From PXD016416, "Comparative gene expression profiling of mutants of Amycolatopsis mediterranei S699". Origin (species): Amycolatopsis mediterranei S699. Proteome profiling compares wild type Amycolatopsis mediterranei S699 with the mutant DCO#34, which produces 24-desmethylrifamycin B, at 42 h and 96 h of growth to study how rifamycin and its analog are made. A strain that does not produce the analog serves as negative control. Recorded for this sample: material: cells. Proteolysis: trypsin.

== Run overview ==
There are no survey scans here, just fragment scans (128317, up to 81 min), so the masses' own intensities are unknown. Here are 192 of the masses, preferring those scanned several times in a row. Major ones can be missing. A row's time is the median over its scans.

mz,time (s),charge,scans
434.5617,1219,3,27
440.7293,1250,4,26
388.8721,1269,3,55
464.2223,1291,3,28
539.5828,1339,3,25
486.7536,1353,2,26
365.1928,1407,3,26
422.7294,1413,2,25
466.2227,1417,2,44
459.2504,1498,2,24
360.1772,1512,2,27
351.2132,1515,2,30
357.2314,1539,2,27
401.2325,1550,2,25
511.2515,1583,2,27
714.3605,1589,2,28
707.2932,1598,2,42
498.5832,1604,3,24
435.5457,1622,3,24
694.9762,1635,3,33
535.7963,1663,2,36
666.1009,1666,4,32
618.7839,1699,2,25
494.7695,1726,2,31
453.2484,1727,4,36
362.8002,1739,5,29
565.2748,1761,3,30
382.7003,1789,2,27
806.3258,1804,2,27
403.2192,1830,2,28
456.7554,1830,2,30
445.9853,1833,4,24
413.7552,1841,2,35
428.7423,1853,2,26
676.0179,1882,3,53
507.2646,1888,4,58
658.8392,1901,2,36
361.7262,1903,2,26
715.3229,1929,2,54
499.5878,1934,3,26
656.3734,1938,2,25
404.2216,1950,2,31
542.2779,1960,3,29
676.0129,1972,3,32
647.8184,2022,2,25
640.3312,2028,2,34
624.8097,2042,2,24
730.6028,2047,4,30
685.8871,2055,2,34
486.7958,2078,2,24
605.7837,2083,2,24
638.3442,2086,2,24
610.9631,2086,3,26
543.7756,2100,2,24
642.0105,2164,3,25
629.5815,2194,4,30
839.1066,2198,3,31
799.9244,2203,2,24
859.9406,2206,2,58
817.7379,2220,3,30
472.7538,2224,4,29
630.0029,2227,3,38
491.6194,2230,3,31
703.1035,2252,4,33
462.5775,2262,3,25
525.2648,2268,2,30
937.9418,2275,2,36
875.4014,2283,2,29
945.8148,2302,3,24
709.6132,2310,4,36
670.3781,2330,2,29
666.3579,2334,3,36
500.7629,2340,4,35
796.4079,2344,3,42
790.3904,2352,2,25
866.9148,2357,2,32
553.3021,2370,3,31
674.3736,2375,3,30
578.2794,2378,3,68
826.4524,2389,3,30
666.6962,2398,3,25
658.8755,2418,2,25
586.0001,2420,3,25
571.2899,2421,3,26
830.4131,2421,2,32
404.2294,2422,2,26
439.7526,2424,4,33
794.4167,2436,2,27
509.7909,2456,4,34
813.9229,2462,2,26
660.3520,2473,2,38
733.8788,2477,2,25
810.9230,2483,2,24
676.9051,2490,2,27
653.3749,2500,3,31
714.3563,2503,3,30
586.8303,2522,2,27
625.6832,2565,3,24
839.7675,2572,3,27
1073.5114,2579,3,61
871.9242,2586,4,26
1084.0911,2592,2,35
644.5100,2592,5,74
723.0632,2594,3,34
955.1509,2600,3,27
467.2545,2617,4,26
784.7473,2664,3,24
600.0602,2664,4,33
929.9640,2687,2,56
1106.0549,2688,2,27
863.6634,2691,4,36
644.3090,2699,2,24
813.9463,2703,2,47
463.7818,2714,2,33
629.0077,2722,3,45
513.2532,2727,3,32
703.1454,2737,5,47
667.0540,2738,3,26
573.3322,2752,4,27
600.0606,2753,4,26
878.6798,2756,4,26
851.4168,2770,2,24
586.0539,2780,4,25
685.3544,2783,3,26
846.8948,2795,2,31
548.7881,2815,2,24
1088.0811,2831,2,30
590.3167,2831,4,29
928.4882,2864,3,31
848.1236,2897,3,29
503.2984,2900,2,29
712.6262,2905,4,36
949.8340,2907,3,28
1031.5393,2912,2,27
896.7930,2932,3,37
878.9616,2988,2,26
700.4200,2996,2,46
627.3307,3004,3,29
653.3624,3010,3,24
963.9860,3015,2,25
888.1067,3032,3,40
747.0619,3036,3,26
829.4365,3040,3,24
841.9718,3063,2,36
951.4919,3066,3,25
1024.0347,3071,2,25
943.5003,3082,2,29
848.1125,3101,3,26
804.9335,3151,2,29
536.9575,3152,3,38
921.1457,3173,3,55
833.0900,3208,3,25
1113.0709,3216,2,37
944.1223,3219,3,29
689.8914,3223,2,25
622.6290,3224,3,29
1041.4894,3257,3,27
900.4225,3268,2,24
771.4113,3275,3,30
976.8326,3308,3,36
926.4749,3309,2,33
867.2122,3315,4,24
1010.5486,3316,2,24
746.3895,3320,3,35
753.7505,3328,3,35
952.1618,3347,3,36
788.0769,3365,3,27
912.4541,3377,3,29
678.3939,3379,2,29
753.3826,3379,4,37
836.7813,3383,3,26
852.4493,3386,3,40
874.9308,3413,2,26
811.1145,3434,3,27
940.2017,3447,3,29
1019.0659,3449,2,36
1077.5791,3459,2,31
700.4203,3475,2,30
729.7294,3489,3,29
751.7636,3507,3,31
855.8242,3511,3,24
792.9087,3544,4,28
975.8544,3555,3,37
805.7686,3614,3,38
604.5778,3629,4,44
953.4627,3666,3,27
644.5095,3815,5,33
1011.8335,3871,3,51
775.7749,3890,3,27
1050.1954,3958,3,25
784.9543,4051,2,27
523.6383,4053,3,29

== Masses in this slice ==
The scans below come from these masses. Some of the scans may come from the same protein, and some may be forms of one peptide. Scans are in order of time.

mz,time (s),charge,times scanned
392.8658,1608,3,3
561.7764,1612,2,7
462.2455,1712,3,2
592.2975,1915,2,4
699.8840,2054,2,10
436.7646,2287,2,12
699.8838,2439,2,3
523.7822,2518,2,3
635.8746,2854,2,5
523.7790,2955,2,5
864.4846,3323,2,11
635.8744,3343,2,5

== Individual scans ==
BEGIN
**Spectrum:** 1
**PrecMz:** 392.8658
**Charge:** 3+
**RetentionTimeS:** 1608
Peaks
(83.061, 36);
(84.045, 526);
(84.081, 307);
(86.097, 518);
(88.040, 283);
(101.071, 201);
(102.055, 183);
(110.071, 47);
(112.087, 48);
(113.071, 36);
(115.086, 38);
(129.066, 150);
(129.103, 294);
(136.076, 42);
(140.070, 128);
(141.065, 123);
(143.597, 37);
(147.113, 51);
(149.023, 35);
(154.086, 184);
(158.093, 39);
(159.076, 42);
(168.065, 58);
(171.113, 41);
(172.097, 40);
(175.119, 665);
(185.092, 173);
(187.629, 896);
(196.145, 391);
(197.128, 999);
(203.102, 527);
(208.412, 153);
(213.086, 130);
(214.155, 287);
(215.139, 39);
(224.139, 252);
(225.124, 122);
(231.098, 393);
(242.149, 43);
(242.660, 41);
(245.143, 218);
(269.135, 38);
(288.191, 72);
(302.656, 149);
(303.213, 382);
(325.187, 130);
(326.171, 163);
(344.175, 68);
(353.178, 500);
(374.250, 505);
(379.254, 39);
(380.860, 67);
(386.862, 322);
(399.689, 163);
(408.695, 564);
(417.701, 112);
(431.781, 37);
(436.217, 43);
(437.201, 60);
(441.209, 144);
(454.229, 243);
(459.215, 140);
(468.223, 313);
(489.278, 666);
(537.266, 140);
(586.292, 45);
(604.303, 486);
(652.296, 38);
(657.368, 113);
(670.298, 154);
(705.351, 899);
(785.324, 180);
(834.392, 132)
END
Peak annotations: y1 +R 175.119, y2 +K 303.213, y3 +A 374.250, y3++ 187.629, y4 +D 489.278, y4++ 245.143, y5 +D 604.303, y5++ 302.656, y6 +T 705.351, y6++ 353.178, y7 +E 834.392, y7++ 417.701, y8++ +T 468.223, b2 +QL 242.149, y1-NH3 158.093, y2-NH3++ 143.597, y5-H2O 586.292, y6-H2O++ 344.175, y7-H2O++ 408.695, y8-H2O++ 459.215, b2-H2O 224.139, b2-NH3 225.124, b3-H2O 325.187, b3-NH3 326.171, b4-H2O 454.229, b6-H2O 670.298, b7-H2O 785.324, a1 101.071, a2 214.155, prec-H2O+++ 386.862, internal LT-H2O 197.128, internal TE-CO 203.102, internal TE-H2O 213.086, internal LT 215.139, internal TE 231.098, Imm-E-H2O 84.045, Imm-K-NH3 84.081, Imm-L/I 86.097, Imm-D 88.040, Imm-E 102.055, Imm-R-NH3 112.087
Assignment: QLTETDDAKR (confident, 99%)

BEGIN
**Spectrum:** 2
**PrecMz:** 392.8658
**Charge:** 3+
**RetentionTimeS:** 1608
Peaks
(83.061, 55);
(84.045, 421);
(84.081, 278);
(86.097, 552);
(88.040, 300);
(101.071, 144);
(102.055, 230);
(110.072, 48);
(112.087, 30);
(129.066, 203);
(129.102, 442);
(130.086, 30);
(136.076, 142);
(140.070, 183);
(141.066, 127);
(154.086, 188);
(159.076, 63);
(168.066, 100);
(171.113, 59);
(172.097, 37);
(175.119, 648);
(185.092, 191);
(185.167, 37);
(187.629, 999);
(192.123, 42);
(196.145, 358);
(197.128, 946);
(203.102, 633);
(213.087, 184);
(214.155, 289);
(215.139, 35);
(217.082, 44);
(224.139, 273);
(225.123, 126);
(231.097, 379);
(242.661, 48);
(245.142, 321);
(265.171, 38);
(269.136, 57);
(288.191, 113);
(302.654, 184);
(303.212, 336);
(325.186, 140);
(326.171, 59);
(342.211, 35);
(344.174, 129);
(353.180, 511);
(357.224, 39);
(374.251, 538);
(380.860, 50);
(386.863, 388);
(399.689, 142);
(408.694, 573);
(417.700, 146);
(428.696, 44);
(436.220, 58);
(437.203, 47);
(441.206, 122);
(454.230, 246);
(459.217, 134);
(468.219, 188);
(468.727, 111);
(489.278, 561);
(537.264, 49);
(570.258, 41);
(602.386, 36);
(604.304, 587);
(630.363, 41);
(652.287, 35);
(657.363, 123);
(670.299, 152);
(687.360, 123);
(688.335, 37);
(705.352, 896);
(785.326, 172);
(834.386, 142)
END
Same precursor as scan 1 and at about the same time. The peaks in common include scan 1's y4++, y5, y5++, y6, y6++, y7, y7++ and y8++.
Peak annotations: y1 +R 175.119, y2 +K 303.212, y3 +A 374.251, y3++ 187.629, y4 +D 489.278, y4++ 245.142, y5 +D 604.304, y5++ 302.654, y6 +T 705.352, y6++ 353.180, y7 +E 834.386, y7++ 417.700, y8++ +T 468.219, y3-NH3 357.224, y6-H2O++ 344.174, y7-H2O++ 408.694, y8-H2O++ 459.217, b2-H2O 224.139, b2-NH3 225.123, b3-H2O 325.186, b3-NH3 326.171, b4-H2O 454.230, b6-H2O 670.299, b7-H2O 785.326, a1 101.071, a2 214.155, prec-H2O+++ 386.863, internal LT-H2O 197.128, internal TE-CO 203.102, internal TE-H2O 213.087, internal LT 215.139, internal TD 217.082, internal TE 231.097, Imm-E-H2O 84.045, Imm-K-NH3 84.081, Imm-L/I 86.097, Imm-D 88.040, Imm-E 102.055, Imm-R-NH3 112.087
Assignment: QLTETDDAKR (confident, 99%)

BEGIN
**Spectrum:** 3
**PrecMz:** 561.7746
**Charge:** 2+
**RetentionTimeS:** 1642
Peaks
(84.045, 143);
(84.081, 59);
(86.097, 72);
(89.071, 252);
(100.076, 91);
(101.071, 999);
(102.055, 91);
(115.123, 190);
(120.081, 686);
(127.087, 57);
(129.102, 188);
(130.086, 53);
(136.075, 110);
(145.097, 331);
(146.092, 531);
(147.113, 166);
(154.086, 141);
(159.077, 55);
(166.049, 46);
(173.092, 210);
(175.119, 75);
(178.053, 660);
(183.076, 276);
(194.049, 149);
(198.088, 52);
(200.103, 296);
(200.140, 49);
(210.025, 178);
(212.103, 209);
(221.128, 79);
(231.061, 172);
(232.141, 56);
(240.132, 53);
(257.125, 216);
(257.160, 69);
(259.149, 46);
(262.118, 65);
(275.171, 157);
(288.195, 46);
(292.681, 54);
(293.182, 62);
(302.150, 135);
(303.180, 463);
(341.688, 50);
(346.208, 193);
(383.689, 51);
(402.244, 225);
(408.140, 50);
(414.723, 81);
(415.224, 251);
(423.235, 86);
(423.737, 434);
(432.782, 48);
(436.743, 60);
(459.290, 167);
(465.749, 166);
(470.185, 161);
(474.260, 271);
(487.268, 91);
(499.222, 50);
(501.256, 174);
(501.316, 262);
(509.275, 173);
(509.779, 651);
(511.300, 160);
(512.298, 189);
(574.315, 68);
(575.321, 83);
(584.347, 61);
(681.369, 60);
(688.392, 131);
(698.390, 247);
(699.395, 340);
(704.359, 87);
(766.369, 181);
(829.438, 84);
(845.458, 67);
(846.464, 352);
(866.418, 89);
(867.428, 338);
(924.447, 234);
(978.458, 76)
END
Peak annotations: no ion series assigned
Assignment: no reliable match

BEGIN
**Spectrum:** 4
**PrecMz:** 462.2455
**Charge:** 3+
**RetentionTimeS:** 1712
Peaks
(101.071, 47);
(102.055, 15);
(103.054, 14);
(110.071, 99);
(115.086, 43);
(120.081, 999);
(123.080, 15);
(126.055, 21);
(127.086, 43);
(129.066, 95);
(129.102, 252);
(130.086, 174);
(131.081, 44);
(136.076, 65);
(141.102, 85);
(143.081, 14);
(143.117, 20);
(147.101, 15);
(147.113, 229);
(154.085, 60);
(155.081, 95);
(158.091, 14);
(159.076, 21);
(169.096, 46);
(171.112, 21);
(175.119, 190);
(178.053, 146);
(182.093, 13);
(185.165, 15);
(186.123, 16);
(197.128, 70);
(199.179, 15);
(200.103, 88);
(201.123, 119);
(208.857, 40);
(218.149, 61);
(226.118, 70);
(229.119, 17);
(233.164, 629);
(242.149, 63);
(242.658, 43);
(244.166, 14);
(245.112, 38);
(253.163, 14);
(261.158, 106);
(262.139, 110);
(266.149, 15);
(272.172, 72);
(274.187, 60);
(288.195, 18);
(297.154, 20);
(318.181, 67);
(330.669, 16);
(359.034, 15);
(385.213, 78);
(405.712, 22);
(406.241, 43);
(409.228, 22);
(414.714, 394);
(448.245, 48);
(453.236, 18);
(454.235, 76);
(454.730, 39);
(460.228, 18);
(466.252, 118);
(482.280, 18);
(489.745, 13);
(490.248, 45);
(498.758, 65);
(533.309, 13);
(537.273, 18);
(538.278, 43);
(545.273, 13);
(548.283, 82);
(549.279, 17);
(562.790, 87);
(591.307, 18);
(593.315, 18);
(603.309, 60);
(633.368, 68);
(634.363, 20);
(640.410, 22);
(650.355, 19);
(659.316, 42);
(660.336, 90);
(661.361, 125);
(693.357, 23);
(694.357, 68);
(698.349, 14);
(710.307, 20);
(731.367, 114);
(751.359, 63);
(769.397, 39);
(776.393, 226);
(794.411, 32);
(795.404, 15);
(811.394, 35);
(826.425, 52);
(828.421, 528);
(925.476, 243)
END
Peak annotations: y1 +R 175.119, y3 +PH 409.228, y4 +G 466.252, y5 +H 603.309, y6 +G 660.336, y6++ 330.669, y7 +A 731.367, y8 +P 828.421, y8++ 414.714, y9 +P 925.476, y10++ +A 498.758, y12++ +GA 562.790, b2 +FL 261.158, b3 +G 318.181, b12++ 537.273, y1-NH3 158.091, y8-NH3 811.394, y9-NH3++ 454.730, y10-NH3++ 490.248, a2 233.164, internal GA-CO 101.071, internal AA-CO 115.086, internal GP-CO 127.086, internal GA 129.066, internal AP-CO 141.102, internal AA 143.081, internal LG-CO 143.117, internal GP 155.081, internal AP 169.096, internal LG 171.112, internal GAA 200.103, internal PAG 226.118, internal LGA 242.149, internal APP 266.149, internal GAAP 297.154, internal PPAGH 460.228, Imm-H 110.071, Imm-F 120.081
Assignment: FLGAAPPAGHGPHR (confident, 99%)

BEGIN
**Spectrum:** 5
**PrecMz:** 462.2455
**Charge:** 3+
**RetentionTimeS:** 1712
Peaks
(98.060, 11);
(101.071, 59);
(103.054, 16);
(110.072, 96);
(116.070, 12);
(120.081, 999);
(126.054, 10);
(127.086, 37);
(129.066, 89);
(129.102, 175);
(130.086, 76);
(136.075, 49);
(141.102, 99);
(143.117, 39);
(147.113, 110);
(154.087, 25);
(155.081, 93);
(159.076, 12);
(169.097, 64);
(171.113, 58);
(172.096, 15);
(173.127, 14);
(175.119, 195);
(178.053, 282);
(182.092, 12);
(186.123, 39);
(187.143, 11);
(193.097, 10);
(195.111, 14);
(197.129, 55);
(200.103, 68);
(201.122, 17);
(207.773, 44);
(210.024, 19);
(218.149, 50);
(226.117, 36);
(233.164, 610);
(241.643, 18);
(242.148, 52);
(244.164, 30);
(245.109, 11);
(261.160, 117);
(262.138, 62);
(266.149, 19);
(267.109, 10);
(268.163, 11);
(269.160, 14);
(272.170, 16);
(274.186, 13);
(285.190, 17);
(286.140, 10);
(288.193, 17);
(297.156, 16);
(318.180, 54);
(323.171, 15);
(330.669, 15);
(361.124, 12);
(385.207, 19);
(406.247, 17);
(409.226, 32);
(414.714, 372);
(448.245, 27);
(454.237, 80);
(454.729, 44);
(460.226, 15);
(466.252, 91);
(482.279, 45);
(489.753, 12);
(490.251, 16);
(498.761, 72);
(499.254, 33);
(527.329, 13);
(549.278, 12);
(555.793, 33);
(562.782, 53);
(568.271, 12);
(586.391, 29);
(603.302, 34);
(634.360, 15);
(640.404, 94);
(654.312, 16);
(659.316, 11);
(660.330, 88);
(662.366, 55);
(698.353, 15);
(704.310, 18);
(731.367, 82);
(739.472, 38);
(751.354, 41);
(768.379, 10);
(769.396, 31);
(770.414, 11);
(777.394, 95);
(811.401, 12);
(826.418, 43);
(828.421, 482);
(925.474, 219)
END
The same precursor as scan 4 and at about the same time. Recurring here: scan 4's y6, y6++, y7, y8, y8++, y9, y10++ and y12++.
Peak annotations: y1 +R 175.119, y3 +PH 409.226, y4 +G 466.252, y5 +H 603.302, y6 +G 660.330, y6++ 330.669, y7 +A 731.367, y8 +P 828.421, y8++ 414.714, y9 +P 925.474, y10++ +A 498.761, y12++ +GA 562.782, b2 +FL 261.160, b3 +G 318.180, y8-NH3 811.401, y9-NH3++ 454.729, y10-NH3++ 490.251, a2 233.164, internal GA-CO 101.071, internal GP-CO 127.086, internal GA 129.066, internal AP-CO 141.102, internal LG-CO 143.117, internal GP 155.081, internal AP 169.097, internal LG 171.113, internal PP 195.111, internal GAA 200.103, internal PAG 226.117, internal LGA 242.148, internal APP 266.149, internal GAAP 297.156, internal PPAG 323.171, internal PPAGH 460.226, Imm-H 110.072, Imm-F 120.081
Assignment: FLGAAPPAGHGPHR (confident, 99%)

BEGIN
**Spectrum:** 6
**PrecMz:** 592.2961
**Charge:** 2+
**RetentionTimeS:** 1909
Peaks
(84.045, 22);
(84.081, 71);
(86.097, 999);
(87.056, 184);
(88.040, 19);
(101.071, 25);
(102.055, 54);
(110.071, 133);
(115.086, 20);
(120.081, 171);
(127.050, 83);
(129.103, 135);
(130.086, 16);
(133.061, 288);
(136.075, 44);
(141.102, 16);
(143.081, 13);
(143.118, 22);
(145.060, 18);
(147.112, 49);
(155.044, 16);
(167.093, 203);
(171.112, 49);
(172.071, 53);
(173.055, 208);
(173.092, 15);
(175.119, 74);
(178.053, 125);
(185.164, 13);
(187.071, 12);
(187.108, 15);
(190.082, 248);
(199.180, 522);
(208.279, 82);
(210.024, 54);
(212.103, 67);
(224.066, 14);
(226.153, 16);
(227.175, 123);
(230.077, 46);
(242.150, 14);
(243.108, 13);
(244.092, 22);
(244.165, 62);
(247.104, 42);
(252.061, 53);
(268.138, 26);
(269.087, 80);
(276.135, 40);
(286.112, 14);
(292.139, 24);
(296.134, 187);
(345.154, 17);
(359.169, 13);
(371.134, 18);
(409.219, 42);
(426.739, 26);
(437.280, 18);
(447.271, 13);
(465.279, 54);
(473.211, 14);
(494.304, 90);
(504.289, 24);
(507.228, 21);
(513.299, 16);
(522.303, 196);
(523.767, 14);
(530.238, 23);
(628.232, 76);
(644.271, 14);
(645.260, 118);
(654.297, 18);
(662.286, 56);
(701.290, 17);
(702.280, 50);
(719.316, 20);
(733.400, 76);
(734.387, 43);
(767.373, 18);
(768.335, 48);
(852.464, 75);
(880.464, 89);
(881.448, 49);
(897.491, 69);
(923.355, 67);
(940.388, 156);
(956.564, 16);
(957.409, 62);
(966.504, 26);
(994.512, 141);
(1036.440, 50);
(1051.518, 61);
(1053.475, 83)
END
Peak annotations: no ion series assigned
Assignment: not identified

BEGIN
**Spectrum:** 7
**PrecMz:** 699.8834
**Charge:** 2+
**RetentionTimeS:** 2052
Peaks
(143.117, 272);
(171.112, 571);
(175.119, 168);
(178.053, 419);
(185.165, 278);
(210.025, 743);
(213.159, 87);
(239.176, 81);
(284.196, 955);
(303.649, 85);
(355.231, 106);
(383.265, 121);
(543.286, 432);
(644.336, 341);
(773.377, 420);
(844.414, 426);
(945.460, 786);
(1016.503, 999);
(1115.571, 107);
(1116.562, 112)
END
Peak annotations: y1 +R 175.119, y5 543.286, y6 +T 644.336, y7 +E 773.377, y8 +A 844.414, y9 +T 945.460, y10 +A 1016.503, y11 +V 1115.571, b2 +AV 171.112, b3 +L 284.196, b4 +V 383.265, a2 143.117, internal VL-CO 185.165, internal VL 213.159
Assignment: AVLVATAETPAAER (confident, 99%)

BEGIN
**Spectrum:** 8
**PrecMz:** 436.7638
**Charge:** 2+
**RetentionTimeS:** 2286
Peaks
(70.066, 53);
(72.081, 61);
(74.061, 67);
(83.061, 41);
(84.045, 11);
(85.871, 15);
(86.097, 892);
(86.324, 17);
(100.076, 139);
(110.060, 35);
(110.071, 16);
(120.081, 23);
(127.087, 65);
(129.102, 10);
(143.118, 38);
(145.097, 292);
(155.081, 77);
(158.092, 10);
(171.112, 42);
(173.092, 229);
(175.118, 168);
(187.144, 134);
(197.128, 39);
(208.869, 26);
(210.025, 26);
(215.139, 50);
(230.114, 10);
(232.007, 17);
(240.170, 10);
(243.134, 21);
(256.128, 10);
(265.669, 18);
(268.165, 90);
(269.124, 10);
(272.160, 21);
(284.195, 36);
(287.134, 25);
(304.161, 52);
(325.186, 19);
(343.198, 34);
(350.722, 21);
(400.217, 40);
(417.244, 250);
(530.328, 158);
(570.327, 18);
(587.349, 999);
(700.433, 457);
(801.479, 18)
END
Peak annotations: y1 +R 175.118, y2 +E 304.161, y3 +L 417.244, y4 +I 530.328, y4++ 265.669, y5 +G 587.349, y6 +L 700.433, y6++ 350.722, y7 +T 801.479, b2 +AT 173.092, b4 +LG 343.198, y1-NH3 158.092, y2-NH3 287.134, y3-NH3 400.217, y5-NH3 570.327, b2-H2O 155.081, b3-H2O 268.165, b4-H2O 325.186, a2 145.097, internal LG-CO 143.118, internal LG 171.112, internal TL-CO 187.144, internal TL-H2O 197.128, internal TL 215.139, internal LE 243.134, internal TLG 272.160, internal LGI 284.195, Imm-T 74.061, Imm-E-H2O 84.045, Imm-L/I 86.097
Assignment: ATLGILER (confident, 99%)

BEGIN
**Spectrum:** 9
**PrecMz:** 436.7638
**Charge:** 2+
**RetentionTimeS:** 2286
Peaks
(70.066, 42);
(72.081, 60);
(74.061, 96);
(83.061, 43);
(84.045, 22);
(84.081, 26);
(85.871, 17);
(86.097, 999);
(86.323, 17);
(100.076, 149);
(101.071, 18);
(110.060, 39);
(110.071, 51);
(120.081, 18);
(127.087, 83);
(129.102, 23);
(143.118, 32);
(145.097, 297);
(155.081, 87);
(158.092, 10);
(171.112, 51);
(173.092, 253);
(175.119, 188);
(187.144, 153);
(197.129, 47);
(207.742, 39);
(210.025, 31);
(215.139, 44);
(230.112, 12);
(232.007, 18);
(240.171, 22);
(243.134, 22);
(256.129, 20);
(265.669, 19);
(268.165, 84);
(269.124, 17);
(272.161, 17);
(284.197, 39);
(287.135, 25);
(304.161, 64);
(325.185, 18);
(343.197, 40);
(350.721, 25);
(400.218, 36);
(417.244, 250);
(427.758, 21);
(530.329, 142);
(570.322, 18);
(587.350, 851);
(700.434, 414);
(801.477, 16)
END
The same precursor as scan 8 and at about the same time. Recurring here: that scan's y2, y3, y4, y4++, y5, y6, y6++ and y7.
Peak annotations: y1 +R 175.119, y2 +E 304.161, y3 +L 417.244, y4 +I 530.329, y4++ 265.669, y5 +G 587.350, y6 +L 700.434, y6++ 350.721, y7 +T 801.477, b2 +AT 173.092, b4 +LG 343.197, y1-NH3 158.092, y2-NH3 287.135, y3-NH3 400.218, y5-NH3 570.322, b2-H2O 155.081, b3-H2O 268.165, b4-H2O 325.185, a2 145.097, prec-H2O++ 427.758, internal LG-CO 143.118, internal LG 171.112, internal TL-CO 187.144, internal TL-H2O 197.129, internal TL 215.139, internal LE 243.134, internal TLG 272.161, internal LGI 284.197, Imm-T 74.061, Imm-E-H2O 84.045, Imm-L/I 86.097
Assignment: ATLGILER (confident, 99%)

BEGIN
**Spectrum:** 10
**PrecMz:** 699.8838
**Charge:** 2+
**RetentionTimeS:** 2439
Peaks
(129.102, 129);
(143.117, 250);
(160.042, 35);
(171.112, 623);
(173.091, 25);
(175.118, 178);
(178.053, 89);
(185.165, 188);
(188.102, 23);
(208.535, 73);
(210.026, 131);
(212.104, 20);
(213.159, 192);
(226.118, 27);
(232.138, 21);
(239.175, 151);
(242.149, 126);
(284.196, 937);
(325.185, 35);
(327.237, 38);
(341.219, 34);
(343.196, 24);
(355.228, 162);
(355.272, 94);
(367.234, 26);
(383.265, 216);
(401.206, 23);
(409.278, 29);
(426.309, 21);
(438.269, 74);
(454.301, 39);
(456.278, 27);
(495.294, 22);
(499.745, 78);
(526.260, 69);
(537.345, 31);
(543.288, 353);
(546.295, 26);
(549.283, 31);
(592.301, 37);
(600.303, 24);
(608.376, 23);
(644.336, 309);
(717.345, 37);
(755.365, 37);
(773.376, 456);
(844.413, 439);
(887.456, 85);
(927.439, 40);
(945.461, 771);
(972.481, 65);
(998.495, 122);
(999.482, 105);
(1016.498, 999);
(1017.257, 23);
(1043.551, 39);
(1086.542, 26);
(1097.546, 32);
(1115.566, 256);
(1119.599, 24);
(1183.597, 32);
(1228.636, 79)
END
Same precursor as scan 7, but 6 min later. Shared peaks include scan 7's y1, y5, y6, y7, y8, y9, y10 and y11.
Peak annotations: y1 +R 175.118, y5 543.288, y6 +T 644.336, y7 +E 773.376, y8 +A 844.413, y9 +T 945.461, y10 +A 1016.498, y11 +V 1115.566, b2 +AV 171.112, b3 +L 284.196, b4 +V 383.265, b5 +A 454.301, y5-NH3 526.260, y7-H2O 755.365, y10-H2O 998.495, y10-H2O++ 499.745, y11-H2O 1097.546, y11-H2O++ 549.283, b7-H2O 608.376, a2 143.117, a4 355.272, a5 426.309, internal AT 173.091, internal VL-CO 185.165, internal VL 213.159, internal VATA 343.196
Assignment: AVLVATAETPAAER (confident, 99%)

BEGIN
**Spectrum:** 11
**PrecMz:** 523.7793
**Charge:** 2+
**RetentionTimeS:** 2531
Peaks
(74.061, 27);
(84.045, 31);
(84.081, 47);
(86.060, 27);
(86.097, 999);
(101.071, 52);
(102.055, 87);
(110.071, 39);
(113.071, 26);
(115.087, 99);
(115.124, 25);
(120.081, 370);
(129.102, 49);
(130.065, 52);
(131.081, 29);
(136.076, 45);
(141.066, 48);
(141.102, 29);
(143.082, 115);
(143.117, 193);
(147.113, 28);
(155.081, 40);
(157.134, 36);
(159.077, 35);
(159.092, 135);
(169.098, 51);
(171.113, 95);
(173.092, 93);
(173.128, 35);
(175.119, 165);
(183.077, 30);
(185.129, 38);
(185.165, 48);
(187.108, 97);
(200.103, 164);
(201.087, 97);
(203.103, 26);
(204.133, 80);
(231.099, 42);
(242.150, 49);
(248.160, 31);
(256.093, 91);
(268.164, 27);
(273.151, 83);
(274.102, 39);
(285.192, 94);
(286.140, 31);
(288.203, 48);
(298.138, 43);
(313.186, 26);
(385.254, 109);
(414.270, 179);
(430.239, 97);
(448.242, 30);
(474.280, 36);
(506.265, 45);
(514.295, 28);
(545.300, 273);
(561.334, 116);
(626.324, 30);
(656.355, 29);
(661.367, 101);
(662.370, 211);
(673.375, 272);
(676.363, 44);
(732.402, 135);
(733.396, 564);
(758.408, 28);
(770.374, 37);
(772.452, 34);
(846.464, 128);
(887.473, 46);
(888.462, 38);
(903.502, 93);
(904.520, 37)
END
Peak annotations: y1 +K 147.113, y2 +G 204.133, y4 +PL 414.270, y5 +F 561.334, y6 +D 676.363, y7 +G 733.396, y8 +L 846.464, b2 +EA 201.087, y1-H2O 129.102, y2-NH3 187.108, b2-H2O 183.077, a1 102.055, a2 173.092, internal LG-CO 143.117, internal AL-CO 157.134, internal LG 171.113, internal AL 185.129, internal ALG 242.150, internal PLG 268.164, internal LGD 286.140, Imm-E-H2O 84.045, Imm-K-NH3 84.081, Imm-L/I 86.097, Imm-F 120.081
Assignment: EALGDFPLGK (confident, 99%)
Likely also present: AAGLAFEPLR (2+, m/z 522.80): b2 143.082, y1 175.119, b3 200.103, y2 288.203, b4 313.186, y3 385.254, y4 514.295, y5 661.367, y6 732.402

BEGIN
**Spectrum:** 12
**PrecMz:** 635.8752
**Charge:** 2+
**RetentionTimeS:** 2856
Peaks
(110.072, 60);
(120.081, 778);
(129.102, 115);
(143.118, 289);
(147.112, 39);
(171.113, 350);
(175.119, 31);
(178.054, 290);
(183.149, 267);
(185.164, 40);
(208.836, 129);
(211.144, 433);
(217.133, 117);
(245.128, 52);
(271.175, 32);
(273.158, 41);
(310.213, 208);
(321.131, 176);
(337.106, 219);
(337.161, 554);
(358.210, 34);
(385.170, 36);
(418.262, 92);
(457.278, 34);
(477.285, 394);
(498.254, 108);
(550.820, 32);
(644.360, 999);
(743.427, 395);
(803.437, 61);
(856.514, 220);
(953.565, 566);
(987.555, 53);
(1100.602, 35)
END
Peak annotations: y1 +K 147.112, y4 +SAL 418.262, y6 +PE 644.360, y7 +V 743.427, y8 +I 856.514, y9 +P 953.565, y9++ 477.285, y10++ +F 550.820, b2 +AV 171.113, y1-H2O 129.102, a2 143.118, internal PI-CO 183.149, internal PI 211.144, internal FP-CO 217.133, internal FP 245.128, internal PIV 310.213, internal FPI 358.210, internal PESA 385.170, internal VFPI 457.278, internal PESAL 498.254, Imm-F 120.081
Assignment: AVFPIVPESALK (confident, 99%)

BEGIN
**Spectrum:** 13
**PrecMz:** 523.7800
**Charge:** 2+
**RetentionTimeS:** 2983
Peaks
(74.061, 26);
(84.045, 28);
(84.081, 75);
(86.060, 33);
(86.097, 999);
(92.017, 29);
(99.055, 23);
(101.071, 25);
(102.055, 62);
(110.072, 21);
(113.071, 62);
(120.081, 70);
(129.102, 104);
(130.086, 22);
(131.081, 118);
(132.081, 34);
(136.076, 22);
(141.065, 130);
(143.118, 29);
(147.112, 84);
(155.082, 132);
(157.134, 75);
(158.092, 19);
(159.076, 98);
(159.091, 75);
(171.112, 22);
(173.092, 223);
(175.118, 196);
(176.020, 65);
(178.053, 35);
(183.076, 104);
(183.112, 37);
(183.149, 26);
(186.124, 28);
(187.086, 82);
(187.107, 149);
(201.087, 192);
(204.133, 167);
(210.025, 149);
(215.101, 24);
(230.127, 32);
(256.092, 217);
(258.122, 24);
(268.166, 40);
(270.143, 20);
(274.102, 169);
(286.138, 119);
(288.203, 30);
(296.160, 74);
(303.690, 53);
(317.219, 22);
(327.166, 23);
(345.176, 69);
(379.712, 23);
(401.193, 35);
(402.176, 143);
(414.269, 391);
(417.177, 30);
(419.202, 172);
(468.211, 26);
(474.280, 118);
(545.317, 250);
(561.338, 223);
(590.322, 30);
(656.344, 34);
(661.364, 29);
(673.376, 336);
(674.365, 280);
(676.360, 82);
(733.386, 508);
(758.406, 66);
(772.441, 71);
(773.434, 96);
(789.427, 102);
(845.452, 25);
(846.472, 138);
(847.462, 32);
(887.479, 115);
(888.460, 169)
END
Same precursor as scan 11, but 8 min later. Recurring here: scan 11's b2, y1, y2, y4, y5, y6, y7 and y8.
Peak annotations: y1 +K 147.112, y2 +G 204.133, y3 +L 317.219, y4 +P 414.269, y5 +F 561.338, y6 +D 676.360, y7 +G 733.386, y8 +L 846.472, b2 +EA 201.087, y1-H2O 129.102, y1-NH3 130.086, y2-H2O 186.124, y2-NH3 187.107, b2-H2O 183.076, b3-H2O 296.160, b5-H2O 468.211, a1 102.055, a2 173.092, internal LG-CO 143.118, internal LG 171.112, internal PLG 268.166, internal LGD 286.138, internal GDFP 417.177, Imm-E-H2O 84.045, Imm-K-NH3 84.081, Imm-L/I 86.097, Imm-F 120.081
Assignment: EALGDFPLGK (confident, 99%)
Likely also present: GTDVQAWIR (2+, m/z 523.27): b2 159.076, y1 175.118, b3 274.102, y2 288.203, y3 474.280, y4 545.317, y5 673.376, y6 772.441

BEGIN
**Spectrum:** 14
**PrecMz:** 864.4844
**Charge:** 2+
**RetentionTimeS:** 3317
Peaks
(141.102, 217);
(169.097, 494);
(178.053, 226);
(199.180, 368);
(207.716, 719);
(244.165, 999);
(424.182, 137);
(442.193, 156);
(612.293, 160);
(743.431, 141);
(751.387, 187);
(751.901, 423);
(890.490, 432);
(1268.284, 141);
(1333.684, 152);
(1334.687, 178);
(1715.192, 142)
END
Peak annotations: y2 +PK 244.165, y7 743.431, y8 +F 890.490, y13 1333.684, y15++ +PA 751.387, a2 199.180, internal PA-CO 141.102, internal PA 169.097, y13 iso1 1334.687
Assignment: LIPASADAVFAVLTDPK (probable, 90%)

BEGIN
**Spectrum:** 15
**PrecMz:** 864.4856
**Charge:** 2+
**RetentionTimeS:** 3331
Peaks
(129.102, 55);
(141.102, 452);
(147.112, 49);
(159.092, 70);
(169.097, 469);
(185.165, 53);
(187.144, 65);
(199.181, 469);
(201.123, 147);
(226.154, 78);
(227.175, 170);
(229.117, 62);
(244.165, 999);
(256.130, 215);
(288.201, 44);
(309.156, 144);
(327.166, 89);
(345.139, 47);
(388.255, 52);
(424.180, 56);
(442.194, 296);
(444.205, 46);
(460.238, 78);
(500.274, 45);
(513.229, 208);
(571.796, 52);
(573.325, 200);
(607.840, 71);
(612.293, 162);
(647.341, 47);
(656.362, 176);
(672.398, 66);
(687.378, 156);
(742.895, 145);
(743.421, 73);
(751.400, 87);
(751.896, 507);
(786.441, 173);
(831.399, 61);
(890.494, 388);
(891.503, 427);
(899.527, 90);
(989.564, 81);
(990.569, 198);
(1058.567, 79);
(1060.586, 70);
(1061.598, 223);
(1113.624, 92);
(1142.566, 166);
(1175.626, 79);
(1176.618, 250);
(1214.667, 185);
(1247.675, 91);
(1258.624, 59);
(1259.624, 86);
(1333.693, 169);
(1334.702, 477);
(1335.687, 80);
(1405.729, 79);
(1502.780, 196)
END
Same precursor as scan 14 and at about the same time. Recurring here: that scan's y2, y7, y8, y13 and y15++.
Peak annotations: y1 +K 147.112, y2 +P 244.165, y4 +TD 460.238, y5 +L 573.325, y6 +V 672.398, y7 +A 743.421, y8 +F 890.494, y9 +V 989.564, y10 +A 1060.586, y11 +D 1175.626, y13 +SA 1333.693, y15++ +PA 751.400, b2 +LI 227.175, y1-H2O 129.102, y2-H2O 226.154, a2 199.181, internal PAS 256.130, internal PASA 327.166, internal ASAD 345.139, internal PASAD 442.194, internal PASADA 513.229, y8 iso1 891.503
Assignment: LIPASADAVFAVLTDPK (confident, 99%)
Likely also present: EVVTNLPADWQQVDVLVNNAGLAK (3+, m/z 865.13): b2 229.117, y4 388.255, b6 656.362, y7 687.378, y8 786.441, y9 899.527, y11 1113.624

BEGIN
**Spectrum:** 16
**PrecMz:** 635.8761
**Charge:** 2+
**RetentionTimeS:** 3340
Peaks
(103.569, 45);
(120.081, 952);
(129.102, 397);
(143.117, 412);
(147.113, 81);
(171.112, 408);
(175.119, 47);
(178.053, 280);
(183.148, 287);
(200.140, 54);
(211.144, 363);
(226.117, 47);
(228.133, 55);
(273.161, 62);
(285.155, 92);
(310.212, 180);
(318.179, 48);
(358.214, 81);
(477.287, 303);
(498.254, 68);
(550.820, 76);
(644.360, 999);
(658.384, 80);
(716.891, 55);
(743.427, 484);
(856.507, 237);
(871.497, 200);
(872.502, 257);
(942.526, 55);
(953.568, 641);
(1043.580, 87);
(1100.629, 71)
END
Same precursor as scan 12, but 8 min later. Shared peaks include that scan's b2, y1, y6, y7, y8, y9, y9++ and y10++.
Peak annotations: y1 +K 147.113, y6 644.360, y7 +V 743.427, y8 +I 856.507, y9 +P 953.568, y9++ 477.287, y10 +F 1100.629, y10++ 550.820, b2 +AV 171.112, b3 +F 318.179, y1-H2O 129.102, a2 143.117, internal PI-CO 183.148, internal PI 211.144, internal PIV 310.212, internal FPI 358.214, internal PESAL 498.254, Imm-F 120.081
Assignment: AVFPIVPESALK (confident, 99%)

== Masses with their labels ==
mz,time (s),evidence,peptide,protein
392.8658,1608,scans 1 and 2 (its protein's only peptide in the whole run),QLTETDDAKR,Dipeptide/oligopeptide ABC transporter periplasmic protein (A0A9R0NYY6) (rests on one peptide)
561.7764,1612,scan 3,no label,-
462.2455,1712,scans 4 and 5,FLGAAPPAGHGPHR,Phospholipid-binding protein (A0A9R0NWQ5)
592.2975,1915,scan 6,no label,-
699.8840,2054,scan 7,AVLVATAETPAAER,Phospholipid-binding protein (A0A9R0NWQ5)
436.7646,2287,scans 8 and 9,ATLGILER,Phospholipid-binding protein (A0A9R0NWQ5)
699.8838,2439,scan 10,AVLVATAETPAAER,Phospholipid-binding protein (A0A9R0NWQ5)
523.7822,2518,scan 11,EALGDFPLGK,Phospholipid-binding protein (A0A9R0NWQ5)
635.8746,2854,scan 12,AVFPIVPESALK,Phospholipid-binding protein (A0A9R0NWQ5)
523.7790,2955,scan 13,EALGDFPLGK,Phospholipid-binding protein (A0A9R0NWQ5)
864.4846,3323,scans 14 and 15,LIPASADAVFAVLTDPK,Phospholipid-binding protein (A0A9R0NWQ5)
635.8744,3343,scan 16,AVFPIVPESALK,Phospholipid-binding protein (A0A9R0NWQ5)

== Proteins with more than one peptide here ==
- Scans 4, 5, 7, 8, 9, 10, 11, 12, 13, 14, 15 and 16: 6 peptides of Phospholipid-binding protein (RAM_17805, A0A9R0NWQ5). These scans cover residues 120-133, 169-182, 188-204, 237-246 and 308-327 of its 334 residues.